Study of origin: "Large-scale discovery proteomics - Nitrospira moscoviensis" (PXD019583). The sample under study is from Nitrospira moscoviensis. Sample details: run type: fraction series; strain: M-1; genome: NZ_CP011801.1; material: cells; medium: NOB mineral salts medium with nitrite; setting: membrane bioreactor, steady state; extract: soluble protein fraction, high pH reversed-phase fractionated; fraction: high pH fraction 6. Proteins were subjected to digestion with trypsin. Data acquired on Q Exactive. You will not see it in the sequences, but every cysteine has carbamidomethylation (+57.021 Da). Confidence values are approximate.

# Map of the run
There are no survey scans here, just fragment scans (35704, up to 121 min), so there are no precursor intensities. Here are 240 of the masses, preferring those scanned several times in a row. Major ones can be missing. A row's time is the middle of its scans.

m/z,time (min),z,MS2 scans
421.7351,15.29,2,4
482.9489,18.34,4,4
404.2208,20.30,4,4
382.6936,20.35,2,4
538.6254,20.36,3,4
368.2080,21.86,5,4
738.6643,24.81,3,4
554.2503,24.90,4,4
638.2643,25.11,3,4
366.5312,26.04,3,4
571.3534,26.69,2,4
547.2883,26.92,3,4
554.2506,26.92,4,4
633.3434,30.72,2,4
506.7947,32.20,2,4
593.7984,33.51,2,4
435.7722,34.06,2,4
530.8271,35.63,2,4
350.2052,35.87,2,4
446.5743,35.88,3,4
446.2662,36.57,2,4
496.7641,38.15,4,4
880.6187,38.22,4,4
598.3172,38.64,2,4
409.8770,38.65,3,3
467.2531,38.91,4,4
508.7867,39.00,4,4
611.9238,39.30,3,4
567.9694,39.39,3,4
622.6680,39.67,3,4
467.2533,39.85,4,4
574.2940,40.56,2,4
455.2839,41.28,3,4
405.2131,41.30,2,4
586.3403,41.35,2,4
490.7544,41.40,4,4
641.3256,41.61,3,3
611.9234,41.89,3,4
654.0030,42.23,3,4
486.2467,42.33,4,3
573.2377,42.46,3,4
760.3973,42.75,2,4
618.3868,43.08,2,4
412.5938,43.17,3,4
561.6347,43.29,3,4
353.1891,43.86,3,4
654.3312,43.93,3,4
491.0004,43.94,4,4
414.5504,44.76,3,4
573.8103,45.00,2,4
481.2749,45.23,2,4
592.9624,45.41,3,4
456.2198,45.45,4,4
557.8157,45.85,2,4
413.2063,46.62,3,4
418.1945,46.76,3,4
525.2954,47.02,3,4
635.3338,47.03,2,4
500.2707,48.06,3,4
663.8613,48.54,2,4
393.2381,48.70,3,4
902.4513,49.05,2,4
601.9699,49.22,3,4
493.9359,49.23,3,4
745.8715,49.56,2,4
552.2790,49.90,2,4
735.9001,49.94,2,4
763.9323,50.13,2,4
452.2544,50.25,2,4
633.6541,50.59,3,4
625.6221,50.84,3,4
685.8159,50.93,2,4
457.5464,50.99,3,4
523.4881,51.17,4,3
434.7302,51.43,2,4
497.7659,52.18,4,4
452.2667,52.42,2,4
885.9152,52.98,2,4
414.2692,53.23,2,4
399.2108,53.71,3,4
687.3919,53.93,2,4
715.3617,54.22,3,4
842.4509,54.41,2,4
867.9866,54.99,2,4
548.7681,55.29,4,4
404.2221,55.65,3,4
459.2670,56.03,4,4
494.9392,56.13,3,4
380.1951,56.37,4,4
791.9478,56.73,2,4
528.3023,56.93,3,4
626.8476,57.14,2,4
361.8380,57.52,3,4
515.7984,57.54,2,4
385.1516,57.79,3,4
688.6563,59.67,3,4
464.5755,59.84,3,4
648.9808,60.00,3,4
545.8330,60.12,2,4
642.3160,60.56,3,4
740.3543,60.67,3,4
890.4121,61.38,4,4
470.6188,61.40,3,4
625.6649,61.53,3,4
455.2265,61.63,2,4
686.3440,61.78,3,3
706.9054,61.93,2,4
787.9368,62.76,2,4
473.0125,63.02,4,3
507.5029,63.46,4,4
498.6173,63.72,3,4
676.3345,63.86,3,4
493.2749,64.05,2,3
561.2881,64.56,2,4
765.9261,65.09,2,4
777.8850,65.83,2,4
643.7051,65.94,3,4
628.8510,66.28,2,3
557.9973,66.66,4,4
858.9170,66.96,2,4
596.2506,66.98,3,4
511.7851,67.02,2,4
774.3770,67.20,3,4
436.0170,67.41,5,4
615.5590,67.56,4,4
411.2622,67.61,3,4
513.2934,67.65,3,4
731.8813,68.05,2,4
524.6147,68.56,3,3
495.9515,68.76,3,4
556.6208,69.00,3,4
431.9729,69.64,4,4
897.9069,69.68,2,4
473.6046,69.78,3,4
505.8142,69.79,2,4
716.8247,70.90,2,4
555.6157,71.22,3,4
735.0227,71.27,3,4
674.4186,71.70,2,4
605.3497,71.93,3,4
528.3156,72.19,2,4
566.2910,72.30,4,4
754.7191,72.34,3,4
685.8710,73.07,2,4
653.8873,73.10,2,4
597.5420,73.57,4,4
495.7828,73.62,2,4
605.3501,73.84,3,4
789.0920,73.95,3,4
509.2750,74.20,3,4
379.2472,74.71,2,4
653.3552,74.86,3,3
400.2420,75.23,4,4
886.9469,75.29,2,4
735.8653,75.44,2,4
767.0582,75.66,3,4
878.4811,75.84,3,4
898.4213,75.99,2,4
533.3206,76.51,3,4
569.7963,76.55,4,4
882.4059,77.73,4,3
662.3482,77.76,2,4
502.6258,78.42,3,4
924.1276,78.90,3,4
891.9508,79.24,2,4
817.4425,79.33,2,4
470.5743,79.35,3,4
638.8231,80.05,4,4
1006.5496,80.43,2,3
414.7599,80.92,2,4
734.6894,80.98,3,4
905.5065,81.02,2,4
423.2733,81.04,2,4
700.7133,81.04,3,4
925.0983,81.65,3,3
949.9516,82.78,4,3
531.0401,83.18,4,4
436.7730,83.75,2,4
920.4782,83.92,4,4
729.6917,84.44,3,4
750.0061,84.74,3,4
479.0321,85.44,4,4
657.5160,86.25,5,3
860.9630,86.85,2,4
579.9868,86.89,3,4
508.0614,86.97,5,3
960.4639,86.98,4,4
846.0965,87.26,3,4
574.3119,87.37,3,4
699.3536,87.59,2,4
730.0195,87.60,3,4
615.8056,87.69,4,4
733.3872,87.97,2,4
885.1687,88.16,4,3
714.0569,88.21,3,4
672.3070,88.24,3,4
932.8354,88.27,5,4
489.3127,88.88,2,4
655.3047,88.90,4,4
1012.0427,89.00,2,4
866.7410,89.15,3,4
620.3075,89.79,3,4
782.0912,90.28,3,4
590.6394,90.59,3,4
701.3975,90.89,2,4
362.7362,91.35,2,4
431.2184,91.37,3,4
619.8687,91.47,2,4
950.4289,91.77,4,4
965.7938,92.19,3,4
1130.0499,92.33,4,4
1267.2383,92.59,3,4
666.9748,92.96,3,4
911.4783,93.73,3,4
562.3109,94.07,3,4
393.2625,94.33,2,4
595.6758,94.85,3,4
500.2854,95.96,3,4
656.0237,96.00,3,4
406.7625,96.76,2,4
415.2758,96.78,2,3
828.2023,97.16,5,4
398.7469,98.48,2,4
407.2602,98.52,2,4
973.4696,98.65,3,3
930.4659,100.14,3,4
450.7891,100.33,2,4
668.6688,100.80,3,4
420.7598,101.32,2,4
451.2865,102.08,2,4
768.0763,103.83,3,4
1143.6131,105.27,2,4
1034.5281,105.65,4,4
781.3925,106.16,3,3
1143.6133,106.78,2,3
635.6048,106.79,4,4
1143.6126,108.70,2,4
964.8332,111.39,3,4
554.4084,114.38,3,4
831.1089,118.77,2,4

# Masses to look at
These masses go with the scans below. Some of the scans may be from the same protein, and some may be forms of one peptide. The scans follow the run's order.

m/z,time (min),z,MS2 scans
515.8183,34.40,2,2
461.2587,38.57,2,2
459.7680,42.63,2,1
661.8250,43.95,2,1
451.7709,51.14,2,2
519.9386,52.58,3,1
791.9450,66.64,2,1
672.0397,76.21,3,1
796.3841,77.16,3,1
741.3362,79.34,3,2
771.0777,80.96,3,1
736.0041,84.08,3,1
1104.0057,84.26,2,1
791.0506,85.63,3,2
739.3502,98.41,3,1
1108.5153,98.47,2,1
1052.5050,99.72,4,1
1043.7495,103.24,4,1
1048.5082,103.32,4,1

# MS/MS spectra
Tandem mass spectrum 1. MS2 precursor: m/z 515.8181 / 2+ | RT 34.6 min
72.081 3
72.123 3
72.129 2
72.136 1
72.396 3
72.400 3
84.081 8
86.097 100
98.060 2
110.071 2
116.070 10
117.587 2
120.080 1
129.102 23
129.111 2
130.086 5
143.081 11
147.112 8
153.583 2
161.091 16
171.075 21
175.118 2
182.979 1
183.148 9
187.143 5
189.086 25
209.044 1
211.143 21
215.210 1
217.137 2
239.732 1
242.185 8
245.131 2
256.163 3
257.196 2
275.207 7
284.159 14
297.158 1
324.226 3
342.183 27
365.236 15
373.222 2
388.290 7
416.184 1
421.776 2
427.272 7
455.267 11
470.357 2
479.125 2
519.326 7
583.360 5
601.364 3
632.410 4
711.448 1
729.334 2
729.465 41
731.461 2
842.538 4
Peaks accounted for: y1 +K = 147.11 | y2 +K = 275.21 | y3 +L = 388.29 | y4 +M = 519.33 | y5 +L = 632.41 | y6 +P = 729.47 | y6++ = 365.24 | y7 +L = 842.54 | y7++ = 421.78 | b2 +ST = 189.09 | y1-H2O = 129.10 | y1-NH3 = 130.09 | y2-H2O = 257.20 | b2-H2O = 171.08 | b3-H2O = 284.16 | a2 = 161.09 | LP-CO internal = 183.15 | LP internal = 211.14 | LM-CO internal = 217.14 | LK internal = 242.19 | LM internal = 245.13 | LPL internal = 324.23 | PLM internal = 342.18 | MLK internal = 373.22 | LPLM internal = 455.27 | PLMLK internal = 583.36 | Imm-K-NH3 = 84.08 | Imm-L/I = 86.10
Candidate peptides:
- STLPLMLKK | 99%

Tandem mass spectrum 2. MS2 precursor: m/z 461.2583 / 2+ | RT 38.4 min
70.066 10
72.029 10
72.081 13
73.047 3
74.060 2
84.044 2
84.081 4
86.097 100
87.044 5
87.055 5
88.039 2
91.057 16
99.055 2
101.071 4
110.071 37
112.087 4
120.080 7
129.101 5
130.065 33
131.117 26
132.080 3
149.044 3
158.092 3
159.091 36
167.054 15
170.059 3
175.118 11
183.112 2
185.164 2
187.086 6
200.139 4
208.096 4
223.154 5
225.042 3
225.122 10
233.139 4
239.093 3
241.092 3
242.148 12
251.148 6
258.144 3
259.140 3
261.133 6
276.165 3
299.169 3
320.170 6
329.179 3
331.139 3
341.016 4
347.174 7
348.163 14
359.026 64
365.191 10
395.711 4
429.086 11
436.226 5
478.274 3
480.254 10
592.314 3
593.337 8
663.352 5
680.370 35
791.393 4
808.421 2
Peaks accounted for: y1 +R = 175.12 | y2 +T = 276.17 | y4 +GF = 480.25 | y5 +L = 593.34 | y6 +S = 680.37 | y7 +Q = 808.42 | b2 +LQ = 242.15 | b3 +S = 329.18 | y1-NH3 = 158.09 | y2-NH3 = 259.14 | y7-NH3 = 791.39 | y7-H2O++ = 395.71 | b2-NH3 = 225.12 | SLG internal = 258.14 | Imm-T = 74.06 | Imm-Q-NH3 = 84.04 | Imm-L/I = 86.10 | Imm-Q = 101.07 | Imm-R-NH3 = 112.09 | Imm-F = 120.08
Candidate peptides:
- LQSLGFTR | 99%

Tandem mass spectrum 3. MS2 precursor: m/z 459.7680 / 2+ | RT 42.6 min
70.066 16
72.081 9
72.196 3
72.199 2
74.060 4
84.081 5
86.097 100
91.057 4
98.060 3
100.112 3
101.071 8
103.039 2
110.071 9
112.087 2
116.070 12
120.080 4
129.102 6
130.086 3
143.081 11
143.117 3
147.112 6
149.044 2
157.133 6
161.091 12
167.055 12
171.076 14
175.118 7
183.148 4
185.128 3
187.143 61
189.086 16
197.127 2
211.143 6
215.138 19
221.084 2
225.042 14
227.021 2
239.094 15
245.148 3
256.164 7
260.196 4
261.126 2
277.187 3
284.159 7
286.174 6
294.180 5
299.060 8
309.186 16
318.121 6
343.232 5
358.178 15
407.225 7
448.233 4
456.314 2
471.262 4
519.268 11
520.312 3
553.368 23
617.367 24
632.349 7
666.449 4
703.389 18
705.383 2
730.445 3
Against scan 1, the neutral mass is about 112.10 Da lighter. Shared peaks include that scan's b2 and y1. Moved by the same mass, divided by the ion's charge: scan 1's y4 to 407.23 (y3 here), y5 to 520.31 (y4 here), y6 to 617.37 (y5 here), y6++ to 309.19 (y5++ here), y7 to 730.45 (y6 here).
Peaks accounted for: y1 +K = 147.11 | y2 +L = 260.20 | y3 +M[+15.9949] = 407.23 | y4 +L = 520.31 | y5 +P = 617.37 | y5++ = 309.19 | y6 +L = 730.45 | b2 +ST = 189.09 | y1-H2O = 129.10 | y1-NH3 = 130.09 | y3-CH4SO = 343.23 | y4-CH4SO = 456.31 | y5-CH4SO = 553.37 | y5-CH4SO++ = 277.19 | y6-CH4SO = 666.45 | b2-H2O = 171.08 | b3-H2O = 284.16 | a2 = 161.09 | PLM[+15.9949] internal = 358.18 | LPLM[+15.9949] internal = 471.26 | Imm-P = 70.07 | Imm-T = 74.06 | Imm-K-NH3 = 84.08 | Imm-L/I = 86.10
Candidate peptides:
- STLPLM[+15.9949]LK | 99%

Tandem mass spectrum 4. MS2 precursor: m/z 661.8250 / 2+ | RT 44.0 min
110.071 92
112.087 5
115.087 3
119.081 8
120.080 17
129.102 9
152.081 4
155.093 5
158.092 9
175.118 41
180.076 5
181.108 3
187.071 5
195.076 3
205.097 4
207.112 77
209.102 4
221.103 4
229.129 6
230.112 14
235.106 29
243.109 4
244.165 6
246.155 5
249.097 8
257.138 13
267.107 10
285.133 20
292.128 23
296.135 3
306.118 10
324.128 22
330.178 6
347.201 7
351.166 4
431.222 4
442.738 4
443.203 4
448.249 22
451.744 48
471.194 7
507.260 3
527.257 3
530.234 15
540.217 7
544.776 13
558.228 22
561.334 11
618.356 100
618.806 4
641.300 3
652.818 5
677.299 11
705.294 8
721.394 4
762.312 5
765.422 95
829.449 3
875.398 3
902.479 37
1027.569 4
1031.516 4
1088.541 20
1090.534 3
Peaks accounted for: y1 +R = 175.12 | y2 +A = 246.16 | y3 +T = 347.20 | y4 +T = 448.25 | y5 +I = 561.33 | y6 +G = 618.36 | y7 +F = 765.42 | y8 +H = 902.48 | y8++ = 451.74 | y9 +E = 1031.52 | y10 +G = 1088.54 | y10++ = 544.78 | b2 +SF = 235.11 | b3 +G = 292.13 | b5 +EH = 558.23 | b6 +F = 705.29 | b7 +G = 762.31 | b8 +I = 875.40 | y1-NH3 = 158.09 | y2-NH3 = 229.13 | y3-NH3 = 330.18 | y4-NH3 = 431.22 | y8-H2O++ = 442.74 | y9-H2O++ = 507.26 | b5-H2O = 540.22 | a2 = 207.11 | a5 = 530.23 | a6 = 677.30 | precursor-H2O++ = 652.82 | GE internal = 187.07 | FG internal = 205.10 | EH-H2O internal = 249.10 | HF-CO internal = 257.14 | EH internal = 267.11 | HF internal = 285.13 | GEH-H2O internal = 306.12 | GEH internal = 324.13 | FGEH internal = 471.19 | Imm-H = 110.07 | Imm-R-NH3 = 112.09 | Imm-F = 120.08
Candidate peptides:
- SFGEHFGITTAR | 99%

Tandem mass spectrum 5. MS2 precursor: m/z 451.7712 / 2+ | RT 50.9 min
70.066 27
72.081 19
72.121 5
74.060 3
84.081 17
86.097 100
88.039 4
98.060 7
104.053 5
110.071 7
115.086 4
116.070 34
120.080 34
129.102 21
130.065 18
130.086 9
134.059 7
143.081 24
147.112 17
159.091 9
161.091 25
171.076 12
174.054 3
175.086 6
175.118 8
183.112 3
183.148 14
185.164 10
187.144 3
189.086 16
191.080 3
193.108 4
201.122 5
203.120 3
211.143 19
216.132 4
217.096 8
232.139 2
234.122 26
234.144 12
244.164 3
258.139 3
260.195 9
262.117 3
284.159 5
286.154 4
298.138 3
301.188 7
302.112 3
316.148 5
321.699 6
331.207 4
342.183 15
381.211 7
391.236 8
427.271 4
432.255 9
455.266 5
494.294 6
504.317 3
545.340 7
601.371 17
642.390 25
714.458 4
Compared with scan 3, the neutral mass is about 15.99 Da lighter. Recurring here: that scan's b2, y1 and y2. Moved by the same mass, divided by the ion's charge: that scan's y3 to 391.24, y4 to 504.32, y5 to 601.37, y5++ to 301.19, y6 to 714.46.
Peaks accounted for: y1 +K = 147.11 | y2 +L = 260.20 | y3 +M = 391.24 | y4 +L = 504.32 | y5 +P = 601.37 | y5++ = 301.19 | y6 +L = 714.46 | b2 +ST = 189.09 | y1-H2O = 129.10 | y1-NH3 = 130.09 | b2-H2O = 171.08 | b3-H2O = 284.16 | b4-H2O = 381.21 | b5-H2O = 494.29 | a2 = 161.09 | PLM internal = 342.18 | LPLM internal = 455.27 | Imm-P = 70.07 | Imm-T = 74.06 | Imm-K-NH3 = 84.08 | Imm-L/I = 86.10 | Imm-M = 104.05
Candidate peptides:
- STLPLMLK | 99%

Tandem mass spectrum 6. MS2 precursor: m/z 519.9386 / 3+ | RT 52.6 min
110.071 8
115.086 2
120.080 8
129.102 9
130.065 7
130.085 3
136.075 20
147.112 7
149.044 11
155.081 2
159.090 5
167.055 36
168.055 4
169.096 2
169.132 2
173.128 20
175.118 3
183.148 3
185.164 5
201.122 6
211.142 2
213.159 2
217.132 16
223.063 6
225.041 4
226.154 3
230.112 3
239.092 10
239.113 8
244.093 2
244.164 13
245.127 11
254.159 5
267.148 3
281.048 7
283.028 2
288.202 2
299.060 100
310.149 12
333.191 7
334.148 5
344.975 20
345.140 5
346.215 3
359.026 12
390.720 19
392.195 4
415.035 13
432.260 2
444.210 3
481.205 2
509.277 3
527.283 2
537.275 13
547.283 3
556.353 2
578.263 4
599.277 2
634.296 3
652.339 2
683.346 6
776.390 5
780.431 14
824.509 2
Peaks accounted for: y1 +K = 147.11 | y2 +W = 333.19 | y3 +V = 432.26 | y4 +D = 547.28 | y6 +TQ = 776.39 | b2 +TH = 239.11 | b3 +A = 310.15 | b6 +PIY = 683.35 | y1-H2O = 129.10 | y1-NH3 = 130.09 | Imm-H = 110.07 | Imm-Y = 136.08 | Imm-W = 159.09
Candidate peptides:
- THAPIYVTQDVWK | 99%

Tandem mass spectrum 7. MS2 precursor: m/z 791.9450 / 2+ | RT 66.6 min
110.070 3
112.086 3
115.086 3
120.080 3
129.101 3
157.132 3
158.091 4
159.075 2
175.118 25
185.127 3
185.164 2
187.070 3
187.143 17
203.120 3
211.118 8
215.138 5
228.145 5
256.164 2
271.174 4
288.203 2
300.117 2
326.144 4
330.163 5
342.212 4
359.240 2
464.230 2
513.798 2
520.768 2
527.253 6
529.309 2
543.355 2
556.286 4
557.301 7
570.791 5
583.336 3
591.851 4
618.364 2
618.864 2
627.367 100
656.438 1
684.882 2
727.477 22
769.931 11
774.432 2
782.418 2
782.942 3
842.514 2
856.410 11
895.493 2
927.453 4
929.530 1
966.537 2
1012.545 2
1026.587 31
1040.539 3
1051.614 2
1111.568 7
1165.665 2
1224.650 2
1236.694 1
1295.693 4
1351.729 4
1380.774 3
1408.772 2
Peaks accounted for: y1 +R = 175.12 | y2 +L = 288.20 | y3 +A = 359.24 | y5 +AL = 543.36 | y6 +I = 656.44 | y7 +A = 727.48 | y8 +D = 842.51 | y9 +S = 929.53 | y10 +P = 1026.59 | y10++ = 513.80 | y11++ +R = 591.85 | y12++ +A = 627.37 | y13++ +D = 684.88 | b2 +TI = 215.14 | b3 +D = 330.16 | b5 +AR = 557.30 | b8 +PSD = 856.41 | b9 +A = 927.45 | b9++ = 464.23 | b10 +I = 1040.54 | b10++ = 520.77 | b11 +A = 1111.57 | b11++ = 556.29 | b12 +L = 1224.65 | b13 +A = 1295.69 | b14 +L = 1408.77 | y1-NH3 = 158.09 | y2-NH3 = 271.17 | y3-NH3 = 342.21 | y11-NH3 = 1165.67 | y11-NH3++ = 583.34 | y12-NH3 = 1236.69 | y12-H2O++ = 618.36 | y12-NH3++ = 618.86 | y13-NH3 = 1351.73 | a2 = 187.14 | a5 = 529.31 | a14 = 1380.77 | precursor-H2O++ = 782.94 | AI-CO internal = 157.13 | DA-CO internal = 159.08 | AI internal = 185.13 | DA internal = 187.07 | AR internal = 228.15 | AIA internal = 256.16 | PSD internal = 300.12 | Imm-R-NH3 = 112.09
Candidate peptides:
- TIDARPSDAIALALR | 99%

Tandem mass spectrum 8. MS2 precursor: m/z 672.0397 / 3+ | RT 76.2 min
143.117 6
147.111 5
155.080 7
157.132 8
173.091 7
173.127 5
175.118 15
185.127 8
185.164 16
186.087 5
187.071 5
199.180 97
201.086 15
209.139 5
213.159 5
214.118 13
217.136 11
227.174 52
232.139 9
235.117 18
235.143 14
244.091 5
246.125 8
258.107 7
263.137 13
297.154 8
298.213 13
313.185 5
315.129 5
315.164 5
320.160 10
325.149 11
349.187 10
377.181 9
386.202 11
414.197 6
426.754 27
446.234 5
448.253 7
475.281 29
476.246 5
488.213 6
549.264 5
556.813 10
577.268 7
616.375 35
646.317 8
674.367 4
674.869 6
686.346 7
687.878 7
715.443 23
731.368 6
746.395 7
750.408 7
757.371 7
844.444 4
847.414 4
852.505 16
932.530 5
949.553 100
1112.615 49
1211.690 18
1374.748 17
Peaks accounted for: y1 +R = 175.12 | y6 = 616.38 | y7 +V = 715.44 | y8 +H = 852.51 | y8++ = 426.75 | y9 +P = 949.55 | y9++ = 475.28 | y10 +Y = 1112.62 | y10++ = 556.81 | y11 +V = 1211.69 | y12 +Y = 1374.75 | y12++ = 687.88 | b2 +LL = 227.17 | b3 +A = 298.21 | y9-NH3 = 932.53 | a2 = 199.18 | LA-CO internal = 157.13 | AE-CO internal = 173.09 | LA internal = 185.13 | EG internal = 187.07 | AE internal = 201.09 | GGV internal = 214.12 | PH internal = 235.12 | VY-CO internal = 235.14 | EGG internal = 244.09 | AEG internal = 258.11 | VY internal = 263.14 | AEGG internal = 315.13 | GVY internal = 320.16 | GGVY internal = 377.18
Candidate peptides:
- LLAEGGVYVYPHVGGLLTR | 99%

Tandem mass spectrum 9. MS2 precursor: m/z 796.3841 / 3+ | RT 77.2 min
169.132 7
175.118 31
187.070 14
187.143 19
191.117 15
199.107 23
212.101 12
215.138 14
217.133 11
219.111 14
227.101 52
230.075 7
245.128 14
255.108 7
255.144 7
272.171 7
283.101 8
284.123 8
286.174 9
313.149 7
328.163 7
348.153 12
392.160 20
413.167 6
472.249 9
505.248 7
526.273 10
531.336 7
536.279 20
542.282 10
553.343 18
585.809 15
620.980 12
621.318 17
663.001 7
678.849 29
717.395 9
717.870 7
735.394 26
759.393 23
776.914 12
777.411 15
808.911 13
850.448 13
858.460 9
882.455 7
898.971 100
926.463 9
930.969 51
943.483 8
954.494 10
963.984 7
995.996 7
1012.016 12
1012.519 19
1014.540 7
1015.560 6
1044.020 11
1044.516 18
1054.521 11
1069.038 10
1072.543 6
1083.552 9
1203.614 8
Peaks accounted for: y1 +R = 175.12 | y4 +SIR = 531.34 | y6 +GE = 717.40 | y8 +PE = 943.48 | y8++ = 472.25 | y9 +A = 1014.54 | y10++ +G = 536.28 | y11++ +V = 585.81 | y12++ +W = 678.85 | y13++ +I = 735.39 | y14++ +M[+15.9949] = 808.91 | y15++ +F = 882.46 | y16++ +P = 930.97 | y18++ +PE = 1044.02 | y19++ +G = 1072.54 | b2 +AD = 187.07 | y8-NH3 = 926.46 | y10-NH3 = 1054.52 | y14-CH4SO++ = 776.91 | y15-CH4SO++ = 850.45 | y16-CH4SO++ = 898.97 | y18-CH4SO++ = 1012.02 | b4-H2O = 283.10 | GGP internal = 212.10 | DGG internal = 230.08 | GPE internal = 284.12 | PFM[+15.9949] internal = 392.16 | PEGE internal = 413.17 | PFM[+15.9949]I internal = 505.25 | y14-CH4SO++ isotope = 777.41 | y18-CH4SO++ isotope = 1012.52 | y18++ isotope = 1044.52
Candidate peptides:
- ADGGPEPFM[+15.9949]IWVGAPEGESIRR | 99%

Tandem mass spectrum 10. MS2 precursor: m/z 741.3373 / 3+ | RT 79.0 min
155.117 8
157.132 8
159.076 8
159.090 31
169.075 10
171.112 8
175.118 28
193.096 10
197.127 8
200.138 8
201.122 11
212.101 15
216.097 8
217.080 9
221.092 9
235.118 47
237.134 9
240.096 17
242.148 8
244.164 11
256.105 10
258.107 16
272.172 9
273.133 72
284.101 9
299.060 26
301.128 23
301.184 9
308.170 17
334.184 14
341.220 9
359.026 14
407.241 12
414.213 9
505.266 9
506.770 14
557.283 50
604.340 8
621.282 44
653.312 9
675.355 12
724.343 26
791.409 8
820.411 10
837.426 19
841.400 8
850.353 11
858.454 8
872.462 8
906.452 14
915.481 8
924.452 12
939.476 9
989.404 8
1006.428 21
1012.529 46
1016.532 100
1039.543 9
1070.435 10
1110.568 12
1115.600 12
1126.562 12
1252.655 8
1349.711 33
Peaks accounted for: y1 +R = 175.12 | y5 = 621.28 | y7 +ND = 850.35 | y9 +GY = 1070.44 | b2 +GL = 171.11 | b3 +H = 308.17 | b4 +V = 407.24 | b6 +MD = 653.31 | b7 +A = 724.34 | b8 +L = 837.43 | b9 +S = 924.45 | y5-CH4SO = 557.28 | b9-H2O = 906.45
Candidate peptides:
- GLHVMDALSEVGYNDPAM[+15.9949]MR | 50%
- GLHVMDALSEVGYNDPAMM[+15.9949]R | 45%
Probable second peptide in the scan: NWLETNLPHVPVSEVASTAR (3+, m/z 740.72): b2 = 301.13 | b3 = 414.21 | y6 = 604.34 | y8 = 820.41 | y10 = 1016.53 | y11 = 1115.60 | y12 = 1252.66 | y13 = 1349.71

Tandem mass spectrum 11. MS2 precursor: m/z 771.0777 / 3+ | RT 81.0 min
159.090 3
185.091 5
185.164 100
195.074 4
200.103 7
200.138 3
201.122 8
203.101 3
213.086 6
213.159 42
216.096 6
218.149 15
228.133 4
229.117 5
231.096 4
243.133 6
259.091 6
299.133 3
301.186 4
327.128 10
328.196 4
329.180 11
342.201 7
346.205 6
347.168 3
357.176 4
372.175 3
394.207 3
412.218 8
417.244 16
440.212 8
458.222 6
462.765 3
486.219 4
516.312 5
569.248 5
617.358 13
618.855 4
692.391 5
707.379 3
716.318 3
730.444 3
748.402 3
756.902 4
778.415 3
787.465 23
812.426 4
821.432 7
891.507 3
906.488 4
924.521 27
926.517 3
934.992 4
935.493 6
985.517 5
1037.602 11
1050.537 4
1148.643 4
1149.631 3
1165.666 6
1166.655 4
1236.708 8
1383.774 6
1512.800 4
Peaks accounted for: y2 +AK = 218.15 | y3 +Q = 346.21 | y4 +A = 417.24 | y5 +V = 516.31 | y6 +T = 617.36 | y7 +I = 730.44 | y8 +G = 787.47 | y9 +H = 924.52 | y9++ = 462.77 | y10 +L = 1037.60 | y11 +Q = 1165.67 | y12 +A = 1236.71 | y12++ = 618.86 | y13 +F = 1383.77 | y13++ = 692.39 | y14 +E = 1512.80 | y14++ = 756.90 | y15++ +E = 821.43 | y17++ +GL = 906.49 | y18++ +G = 934.99 | y19++ +T = 985.52 | b2 +LV = 213.16 | b3 +E = 342.20 | y2-H2O = 200.14 | y2-NH3 = 201.12 | y3-H2O = 328.20 | y3-NH3 = 329.18 | y11-NH3 = 1148.64 | y14-NH3++ = 748.40 | y15-H2O++ = 812.43 | a2 = 185.16 | AQ internal = 200.10 | ET-CO internal = 203.10 | ET-H2O internal = 213.09 | TGG internal = 216.10 | GGL internal = 228.13 | VE internal = 229.12 | ET internal = 231.10 | LE internal = 243.13 | EE internal = 259.09 | FAQ internal = 347.17 | GGLE internal = 357.18 | LEE internal = 372.18 | y18++ isotope = 935.49
Candidate peptides:
- LVETGGLEEFAQLHGITVAQAK | 99%

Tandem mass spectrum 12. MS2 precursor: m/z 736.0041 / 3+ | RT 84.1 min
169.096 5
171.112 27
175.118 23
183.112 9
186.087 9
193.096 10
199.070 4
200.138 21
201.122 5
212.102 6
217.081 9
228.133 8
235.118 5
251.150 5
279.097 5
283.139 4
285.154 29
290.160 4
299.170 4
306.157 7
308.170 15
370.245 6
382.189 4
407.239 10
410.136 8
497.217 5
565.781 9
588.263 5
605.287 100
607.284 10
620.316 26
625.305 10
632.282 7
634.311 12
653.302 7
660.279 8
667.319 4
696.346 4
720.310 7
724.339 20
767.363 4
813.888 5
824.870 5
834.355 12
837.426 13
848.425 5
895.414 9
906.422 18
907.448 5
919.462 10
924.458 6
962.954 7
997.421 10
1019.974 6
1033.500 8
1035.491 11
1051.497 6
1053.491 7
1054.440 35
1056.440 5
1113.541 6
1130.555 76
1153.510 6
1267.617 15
Peaks accounted for: y1 +R = 175.12 | y2 +M = 306.16 | y5 +PAM = 605.29 | y6 +D = 720.31 | y7 +N = 834.36 | y8 +Y = 997.42 | y9 +G = 1054.44 | y10 +V = 1153.51 | b2 +GL = 171.11 | b3 +H = 308.17 | b4 +V = 407.24 | b6 +MD = 653.30 | b7 +A = 724.34 | b8 +L = 837.43 | b9 +S = 924.46 | b10 +E = 1053.49 | y5-NH3 = 588.26 | b3-H2O = 290.16 | b10-H2O = 1035.49 | a7 = 696.35 | PA internal = 169.10 | LS-H2O internal = 183.11 | SE-H2O internal = 199.07 | LS internal = 201.12 | SE internal = 217.08 | LH internal = 251.15
Candidate peptides:
- GLHVMDALSEVGYNDPAMMR | 99%
Probable second peptide in the scan: VANLYDM[+15.9949]IHPNALDNMTVR (3+, m/z 735.02): b3 = 285.15 | y5 = 620.32 | y7 = 848.43 | y8 = 919.46 | y9 = 1033.50 | y10 = 1130.56 | y11 = 1267.62

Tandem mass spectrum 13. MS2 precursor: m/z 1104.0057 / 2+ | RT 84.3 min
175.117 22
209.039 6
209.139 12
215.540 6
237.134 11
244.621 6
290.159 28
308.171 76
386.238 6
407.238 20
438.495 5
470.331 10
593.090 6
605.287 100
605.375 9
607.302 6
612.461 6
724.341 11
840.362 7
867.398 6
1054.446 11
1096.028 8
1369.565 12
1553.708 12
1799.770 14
Peaks accounted for: y1 +R = 175.12 | y5 = 605.29 | y9 = 1054.45 | y14 = 1553.71 | y16 +MD = 1799.77 | b3 +GLH = 308.17 | b4 +V = 407.24 | b7 +MDA = 724.34 | b3-H2O = 290.16 | HV-CO internal = 209.14 | HV internal = 237.13
Candidate peptides:
- GLHVMDALSEVGYNDPAMMR as its M+1 isotope | 90%

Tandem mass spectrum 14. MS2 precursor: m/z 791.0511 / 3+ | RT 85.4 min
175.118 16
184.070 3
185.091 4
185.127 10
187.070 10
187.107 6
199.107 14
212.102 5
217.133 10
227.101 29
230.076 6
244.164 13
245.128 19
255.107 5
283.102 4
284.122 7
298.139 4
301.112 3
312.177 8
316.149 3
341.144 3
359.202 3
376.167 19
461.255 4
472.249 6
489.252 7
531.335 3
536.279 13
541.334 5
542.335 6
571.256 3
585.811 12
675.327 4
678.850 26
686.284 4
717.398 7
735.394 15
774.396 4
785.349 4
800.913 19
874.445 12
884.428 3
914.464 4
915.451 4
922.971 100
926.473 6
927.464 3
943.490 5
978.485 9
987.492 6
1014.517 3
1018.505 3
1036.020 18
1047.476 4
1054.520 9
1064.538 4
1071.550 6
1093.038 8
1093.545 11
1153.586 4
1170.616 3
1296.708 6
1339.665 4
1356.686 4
Relative to scan 9, this peptide measures about 16.00 Da lighter. Shared peaks include that scan's y4, y6, y8, y8++, y10++, y11++, y12++ and y13++. Shifted by that mass, divided by the ion's charge: scan 9's y14++ to 800.91, y15++ to 874.45, y16++ to 922.97, y18++ to 1036.02, y19++ to 1064.54.
Peaks accounted for: y1 +R = 175.12 | y4 +SIR = 531.34 | y6 +GE = 717.40 | y6++ = 359.20 | y8 +PE = 943.49 | y8++ = 472.25 | y10 +GA = 1071.55 | y10++ = 536.28 | y11 +V = 1170.62 | y11++ = 585.81 | y12 +W = 1356.69 | y12++ = 678.85 | y13++ +I = 735.39 | y14++ +M = 800.91 | y15++ +F = 874.45 | y16++ +P = 922.97 | y17++ +E = 987.49 | y18++ +P = 1036.02 | y19++ +G = 1064.54 | y20++ +G = 1093.04 | b2 +AD = 187.07 | b4 +GG = 301.11 | y8-NH3 = 926.47 | y10-NH3 = 1054.52 | y11-NH3 = 1153.59 | y12-NH3 = 1339.67 | y16-NH3++ = 914.46 | y17-H2O++ = 978.49 | b4-H2O = 283.10 | PE-CO internal = 199.11 | GGP internal = 212.10 | PF-CO internal = 217.13 | PE internal = 227.10 | DGG internal = 230.08 | PF internal = 245.13 | GPE internal = 284.12 | APE internal = 298.14 | GGPE internal = 341.14 | PFM internal = 376.17 | PFMI internal = 489.25 | PFMIW internal = 675.33 | PFMIWV internal = 774.40 | y20++ isotope = 1093.55
Candidate peptides:
- ADGGPEPFMIWVGAPEGESIRR | 99%

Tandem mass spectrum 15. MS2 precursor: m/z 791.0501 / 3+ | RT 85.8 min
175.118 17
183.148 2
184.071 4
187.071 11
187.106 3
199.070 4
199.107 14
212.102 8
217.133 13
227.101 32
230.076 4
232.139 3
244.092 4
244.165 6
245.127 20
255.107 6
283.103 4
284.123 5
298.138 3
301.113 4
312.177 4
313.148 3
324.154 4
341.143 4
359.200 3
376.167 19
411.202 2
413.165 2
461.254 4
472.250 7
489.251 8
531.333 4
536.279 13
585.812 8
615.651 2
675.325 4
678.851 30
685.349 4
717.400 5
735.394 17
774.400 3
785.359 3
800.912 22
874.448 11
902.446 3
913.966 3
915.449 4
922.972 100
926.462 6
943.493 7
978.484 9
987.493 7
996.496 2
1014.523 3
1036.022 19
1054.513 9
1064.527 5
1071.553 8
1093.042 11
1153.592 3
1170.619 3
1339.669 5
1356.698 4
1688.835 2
The same precursor as scan 14 and at about the same time. Recurring here: scan 14's y13++, y14++, y15++, y16++, y17++, y18++, y19++ and y20++.
Peaks accounted for: y1 +R = 175.12 | y4 +SIR = 531.33 | y6 +GE = 717.40 | y6++ = 359.20 | y8 +PE = 943.49 | y8++ = 472.25 | y9 +A = 1014.52 | y10 +G = 1071.55 | y10++ = 536.28 | y11 +V = 1170.62 | y11++ = 585.81 | y12 +W = 1356.70 | y12++ = 678.85 | y13++ +I = 735.39 | y14++ +M = 800.91 | y15++ +F = 874.45 | y16++ +P = 922.97 | y17++ +E = 987.49 | y18++ +P = 1036.02 | y19++ +G = 1064.53 | y20++ +G = 1093.04 | b2 +AD = 187.07 | b3 +G = 244.09 | b4 +G = 301.11 | y8-NH3 = 926.46 | y10-NH3 = 1054.51 | y11-NH3 = 1153.59 | y12-NH3 = 1339.67 | y16-H2O++ = 913.97 | y17-H2O++ = 978.48 | b4-H2O = 283.10 | PE-CO internal = 199.11 | GGP internal = 212.10 | PF-CO internal = 217.13 | PE internal = 227.10 | DGG internal = 230.08 | PF internal = 245.13 | GPE internal = 284.12 | APE internal = 298.14 | PEP internal = 324.15 | GGPE internal = 341.14 | PFM internal = 376.17 | PEGE internal = 413.17 | PFMI internal = 489.25 | PFMIW internal = 675.33 | PFMIWV internal = 774.40
Candidate peptides:
- ADGGPEPFMIWVGAPEGESIRR | 99%

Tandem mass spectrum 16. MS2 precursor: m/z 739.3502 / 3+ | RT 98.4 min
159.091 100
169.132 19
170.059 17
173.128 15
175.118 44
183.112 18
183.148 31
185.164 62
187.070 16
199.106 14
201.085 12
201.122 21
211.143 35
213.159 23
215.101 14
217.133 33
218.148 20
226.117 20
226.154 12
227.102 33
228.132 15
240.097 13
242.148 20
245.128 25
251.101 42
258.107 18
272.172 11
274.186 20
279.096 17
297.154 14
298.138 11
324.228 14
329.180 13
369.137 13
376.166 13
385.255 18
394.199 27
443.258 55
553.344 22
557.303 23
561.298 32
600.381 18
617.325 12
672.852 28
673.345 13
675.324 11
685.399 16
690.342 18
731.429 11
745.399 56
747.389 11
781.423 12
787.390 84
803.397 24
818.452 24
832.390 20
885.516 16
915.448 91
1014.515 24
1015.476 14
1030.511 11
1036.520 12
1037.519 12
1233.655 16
Peaks accounted for: y1 +R = 175.12 | y5 = 561.30 | y6 +E = 690.34 | y7 +P = 787.39 | y7++ = 394.20 | y9 +GA = 915.45 | y10 +V = 1014.52 | b2 +AD = 187.07 | GAP internal = 226.12 | VGA internal = 228.13 | APE internal = 298.14 | PFM internal = 376.17 | PFMIW internal = 675.32 | Imm-W = 159.09
Candidate peptides:
- ADGGPEPFMIWVGAPEGESIR as its M+1 isotope | 90%

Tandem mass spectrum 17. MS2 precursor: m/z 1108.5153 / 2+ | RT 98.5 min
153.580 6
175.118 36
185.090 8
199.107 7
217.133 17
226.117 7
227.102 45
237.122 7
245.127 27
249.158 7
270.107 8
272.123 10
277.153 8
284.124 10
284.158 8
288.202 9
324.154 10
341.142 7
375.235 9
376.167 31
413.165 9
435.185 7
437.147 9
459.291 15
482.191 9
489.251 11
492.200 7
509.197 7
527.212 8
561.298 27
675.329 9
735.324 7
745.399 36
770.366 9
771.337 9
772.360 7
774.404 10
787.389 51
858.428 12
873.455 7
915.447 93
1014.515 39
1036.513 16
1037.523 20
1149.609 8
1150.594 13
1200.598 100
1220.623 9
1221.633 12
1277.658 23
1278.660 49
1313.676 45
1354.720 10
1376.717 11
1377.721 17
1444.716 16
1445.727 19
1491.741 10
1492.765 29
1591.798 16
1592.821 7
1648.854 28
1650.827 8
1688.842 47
Peaks accounted for: y1 +R = 175.12 | y2 +I = 288.20 | y3 +S = 375.24 | y5 +GE = 561.30 | y7 +PE = 787.39 | y8 +A = 858.43 | y9 +G = 915.45 | y10 +V = 1014.52 | y11 +W = 1200.60 | y12 +I = 1313.68 | y13 +M = 1444.72 | y14 +F = 1591.80 | y15 +P = 1688.84 | b6 = 527.21 | b8 +PF = 771.34 | y7-NH3 = 770.37 | b6-H2O = 509.20 | PE-CO internal = 199.11 | PF-CO internal = 217.13 | GAP internal = 226.12 | PE internal = 227.10 | PF internal = 245.13 | GPE internal = 284.12 | PEP internal = 324.15 | GGPE internal = 341.14 | PFM internal = 376.17 | PEGE internal = 413.17 | PFMI internal = 489.25 | PFMIW internal = 675.33 | PFMIWV internal = 774.40 | y13 isotope = 1445.73
Candidate peptides:
- ADGGPEPFMIWVGAPEGESIR as its M+1 isotope | 90%

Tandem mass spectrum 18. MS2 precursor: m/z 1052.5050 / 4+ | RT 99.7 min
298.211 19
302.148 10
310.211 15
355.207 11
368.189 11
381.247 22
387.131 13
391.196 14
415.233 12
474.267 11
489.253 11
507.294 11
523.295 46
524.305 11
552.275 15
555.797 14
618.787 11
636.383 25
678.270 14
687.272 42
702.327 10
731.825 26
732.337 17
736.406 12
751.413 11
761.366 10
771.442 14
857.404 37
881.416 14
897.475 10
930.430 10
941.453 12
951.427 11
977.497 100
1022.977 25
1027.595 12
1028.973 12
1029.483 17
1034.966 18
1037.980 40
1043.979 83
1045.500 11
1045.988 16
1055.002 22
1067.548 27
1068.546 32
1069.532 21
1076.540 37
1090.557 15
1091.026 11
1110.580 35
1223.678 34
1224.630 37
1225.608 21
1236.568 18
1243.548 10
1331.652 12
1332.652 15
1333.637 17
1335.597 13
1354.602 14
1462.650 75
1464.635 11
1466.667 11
Peaks accounted for: y3 +HAK = 355.21 | y5 +PA = 523.30 | y6 +L = 636.38 | y9 +PED = 977.50 | y9++ = 489.25 | y20++ = 1055.00 | b9 = 1027.60 | y20-H2O++ = 1045.99 | b5-NH3 = 507.29 | b8-NH3 = 897.48 | PGNV internal = 368.19 | PAVL internal = 381.25 | LYN internal = 391.20
Candidate peptides:
- QKPAVLYNIIEDYSEFDAPGNVTACAM[+15.9949]TLPEDLPAHAK as its M+2 isotope | 55%

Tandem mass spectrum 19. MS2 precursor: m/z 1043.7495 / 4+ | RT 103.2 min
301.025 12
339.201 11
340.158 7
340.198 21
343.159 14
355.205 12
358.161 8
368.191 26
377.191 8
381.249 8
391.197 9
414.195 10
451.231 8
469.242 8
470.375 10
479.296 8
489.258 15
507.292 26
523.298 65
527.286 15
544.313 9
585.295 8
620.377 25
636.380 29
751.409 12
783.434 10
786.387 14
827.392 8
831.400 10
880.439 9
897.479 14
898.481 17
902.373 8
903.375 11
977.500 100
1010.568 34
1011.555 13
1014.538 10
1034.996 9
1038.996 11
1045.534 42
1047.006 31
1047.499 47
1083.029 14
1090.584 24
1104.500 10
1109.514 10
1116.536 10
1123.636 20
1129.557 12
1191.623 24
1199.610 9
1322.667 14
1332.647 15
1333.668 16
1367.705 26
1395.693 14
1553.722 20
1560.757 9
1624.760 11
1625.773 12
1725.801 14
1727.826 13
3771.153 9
Peaks accounted for: y3 +HAK = 355.21 | y5 +PA = 523.30 | y6 +L = 636.38 | y7 +D = 751.41 | y8 +E = 880.44 | y9 +P = 977.50 | y9++ = 489.26 | y10 +L = 1090.58 | y11 +T = 1191.62 | y12 +M = 1322.67 | y14 +CA = 1553.72 | y15 +A = 1624.76 | y16 +T = 1725.80 | y20++ = 1047.01 | b5 = 507.29 | b6 +L = 620.38 | b7 +Y = 783.43 | b8 +N = 897.48 | b9 +I = 1010.57 | b10 +I = 1123.64 | b12 +ED = 1367.71 | b4-NH3 = 391.20 | a5 = 479.30 | APGN internal = 340.16 | IED internal = 358.16 | PGNV internal = 368.19 | PAHA internal = 377.19 | PAVL internal = 381.25 | PAVLY internal = 544.31 | y20++ isotope = 1047.50 | y15 isotope = 1625.77
Candidate peptides:
- [-17.0265]-QKPAVLYNIIEDYSEFDAPGNVTACAMTLPEDLPAHAK | 99%

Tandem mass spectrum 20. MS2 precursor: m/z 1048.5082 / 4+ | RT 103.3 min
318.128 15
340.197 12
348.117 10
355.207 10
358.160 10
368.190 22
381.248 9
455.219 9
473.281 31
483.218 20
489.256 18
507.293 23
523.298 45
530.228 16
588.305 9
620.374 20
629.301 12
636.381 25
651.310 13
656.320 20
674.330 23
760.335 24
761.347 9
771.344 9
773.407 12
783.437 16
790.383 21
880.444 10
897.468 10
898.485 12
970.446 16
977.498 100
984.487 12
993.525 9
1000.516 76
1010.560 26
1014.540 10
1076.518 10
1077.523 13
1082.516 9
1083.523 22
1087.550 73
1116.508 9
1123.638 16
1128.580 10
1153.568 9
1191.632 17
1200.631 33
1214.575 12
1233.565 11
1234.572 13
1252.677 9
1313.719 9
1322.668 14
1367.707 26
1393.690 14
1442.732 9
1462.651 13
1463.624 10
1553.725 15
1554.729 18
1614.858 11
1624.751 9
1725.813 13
Peaks accounted for: y3 +HAK = 355.21 | y5 +PA = 523.30 | y6 +L = 636.38 | y8 +ED = 880.44 | y9 +P = 977.50 | y9++ = 489.26 | y11 +TL = 1191.63 | y12 +M = 1322.67 | y13 +A = 1393.69 | y14 +C = 1553.73 | y15 +A = 1624.75 | y16 +T = 1725.81 | y21++ = 1082.52 | b5-NH3 = 507.29 | b6-NH3 = 620.37 | b7-NH3 = 783.44 | b8-NH3 = 897.47 | b9-NH3 = 1010.56 | b10-NH3 = 1123.64 | b11-NH3 = 1252.68 | b12-NH3 = 1367.71 | IED internal = 358.16 | PGNV internal = 368.19 | PAVL internal = 381.25 | y14 isotope = 1554.73
Candidate peptides:
- QKPAVLYNIIEDYSEFDAPGNVTACAMTLPEDLPAHAK as its M+2 isotope | 80%
- QKPAVLYN[+0.9840]IIEDYSEFDAPGNVTACAMTLPEDLPAHAK as its M+1 isotope | 5%

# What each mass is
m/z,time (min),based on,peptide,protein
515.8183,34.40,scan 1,STLPLMLKK,Uncharacterized protein (A0A0K2G7X3)
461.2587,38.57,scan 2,LQSLGFTR,Uncharacterized protein (A0A0K2G7X3)
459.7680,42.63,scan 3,STLPLM[+15.9949]LK,Uncharacterized protein (A0A0K2G7X3)
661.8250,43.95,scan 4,SFGEHFGITTAR,BFN domain-containing protein (A0A0K2GB60)
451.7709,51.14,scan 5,STLPLMLK,Uncharacterized protein (A0A0K2G7X3)
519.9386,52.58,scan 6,THAPIYVTQDVWK,BFN domain-containing protein (A0A0K2GB60)
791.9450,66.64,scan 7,TIDARPSDAIALALR,BFN domain-containing protein (A0A0K2GB60)
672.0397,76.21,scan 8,LLAEGGVYVYPHVGGLLTR,Uncharacterized protein (A0A0K2GDA6)
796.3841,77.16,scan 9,ADGGPEPFM[+15.9949]IWVGAPEGESIRR,BFN domain-containing protein (A0A0K2GB60)
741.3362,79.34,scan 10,GLHVMDALSEVGYNDPAM[+15.9949]MR (site uncertain),Uncharacterized protein (A0A0K2GDA6)
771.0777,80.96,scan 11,LVETGGLEEFAQLHGITVAQAK,Uncharacterized protein (A0A0K2GDA6)
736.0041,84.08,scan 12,GLHVMDALSEVGYNDPAMMR,Uncharacterized protein (A0A0K2GDA6)
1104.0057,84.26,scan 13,GLHVMDALSEVGYNDPAMMR as its M+1 isotope,Uncharacterized protein (A0A0K2GDA6)
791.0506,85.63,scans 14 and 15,ADGGPEPFMIWVGAPEGESIRR,BFN domain-containing protein (A0A0K2GB60)
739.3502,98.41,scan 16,ADGGPEPFMIWVGAPEGESIR as its M+1 isotope,BFN domain-containing protein (A0A0K2GB60)
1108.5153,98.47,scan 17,ADGGPEPFMIWVGAPEGESIR as its M+1 isotope,BFN domain-containing protein (A0A0K2GB60)
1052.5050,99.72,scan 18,QKPAVLYNIIEDYSEFDAPGNVTACAM[+15.9949]TLPEDLPAHAK as its M+2 isotope (uncertain),"Uncharacterized protein (A0A0K2GDA6), if the peptide is right"
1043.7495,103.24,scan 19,[-17.0265]-QKPAVLYNIIEDYSEFDAPGNVTACAMTLPEDLPAHAK,Uncharacterized protein (A0A0K2GDA6)
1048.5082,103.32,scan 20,QKPAVLYNIIEDYSEFDAPGNVTACAMTLPEDLPAHAK as its M+2 isotope (uncertain),Uncharacterized protein (A0A0K2GDA6)

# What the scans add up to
- Scans 1, 2, 3 and 5: 3 peptides of Uncharacterized protein (NITMOv2_0635, A0A0K2G7X3). These scans cover residues 2-10 and 72-79 of its 105 residues.
- Scans 4, 6, 7, 9, 14, 15, 16 and 17: 5 peptides of BFN domain-containing protein (NITMOv2_1763, A0A0K2GB60). These scans cover residues 36-57, 75-86 and 111-138 of its 162 residues.
- Scans 8, 10, 11, 12, 13, 19 and 20: 4 peptides of Uncharacterized protein (NITMOv2_2441, A0A0K2GDA6). These scans cover residues 11-48, 64-82, 187-208 and 254-273 of its 284 residues. Scan 18 may belong here too.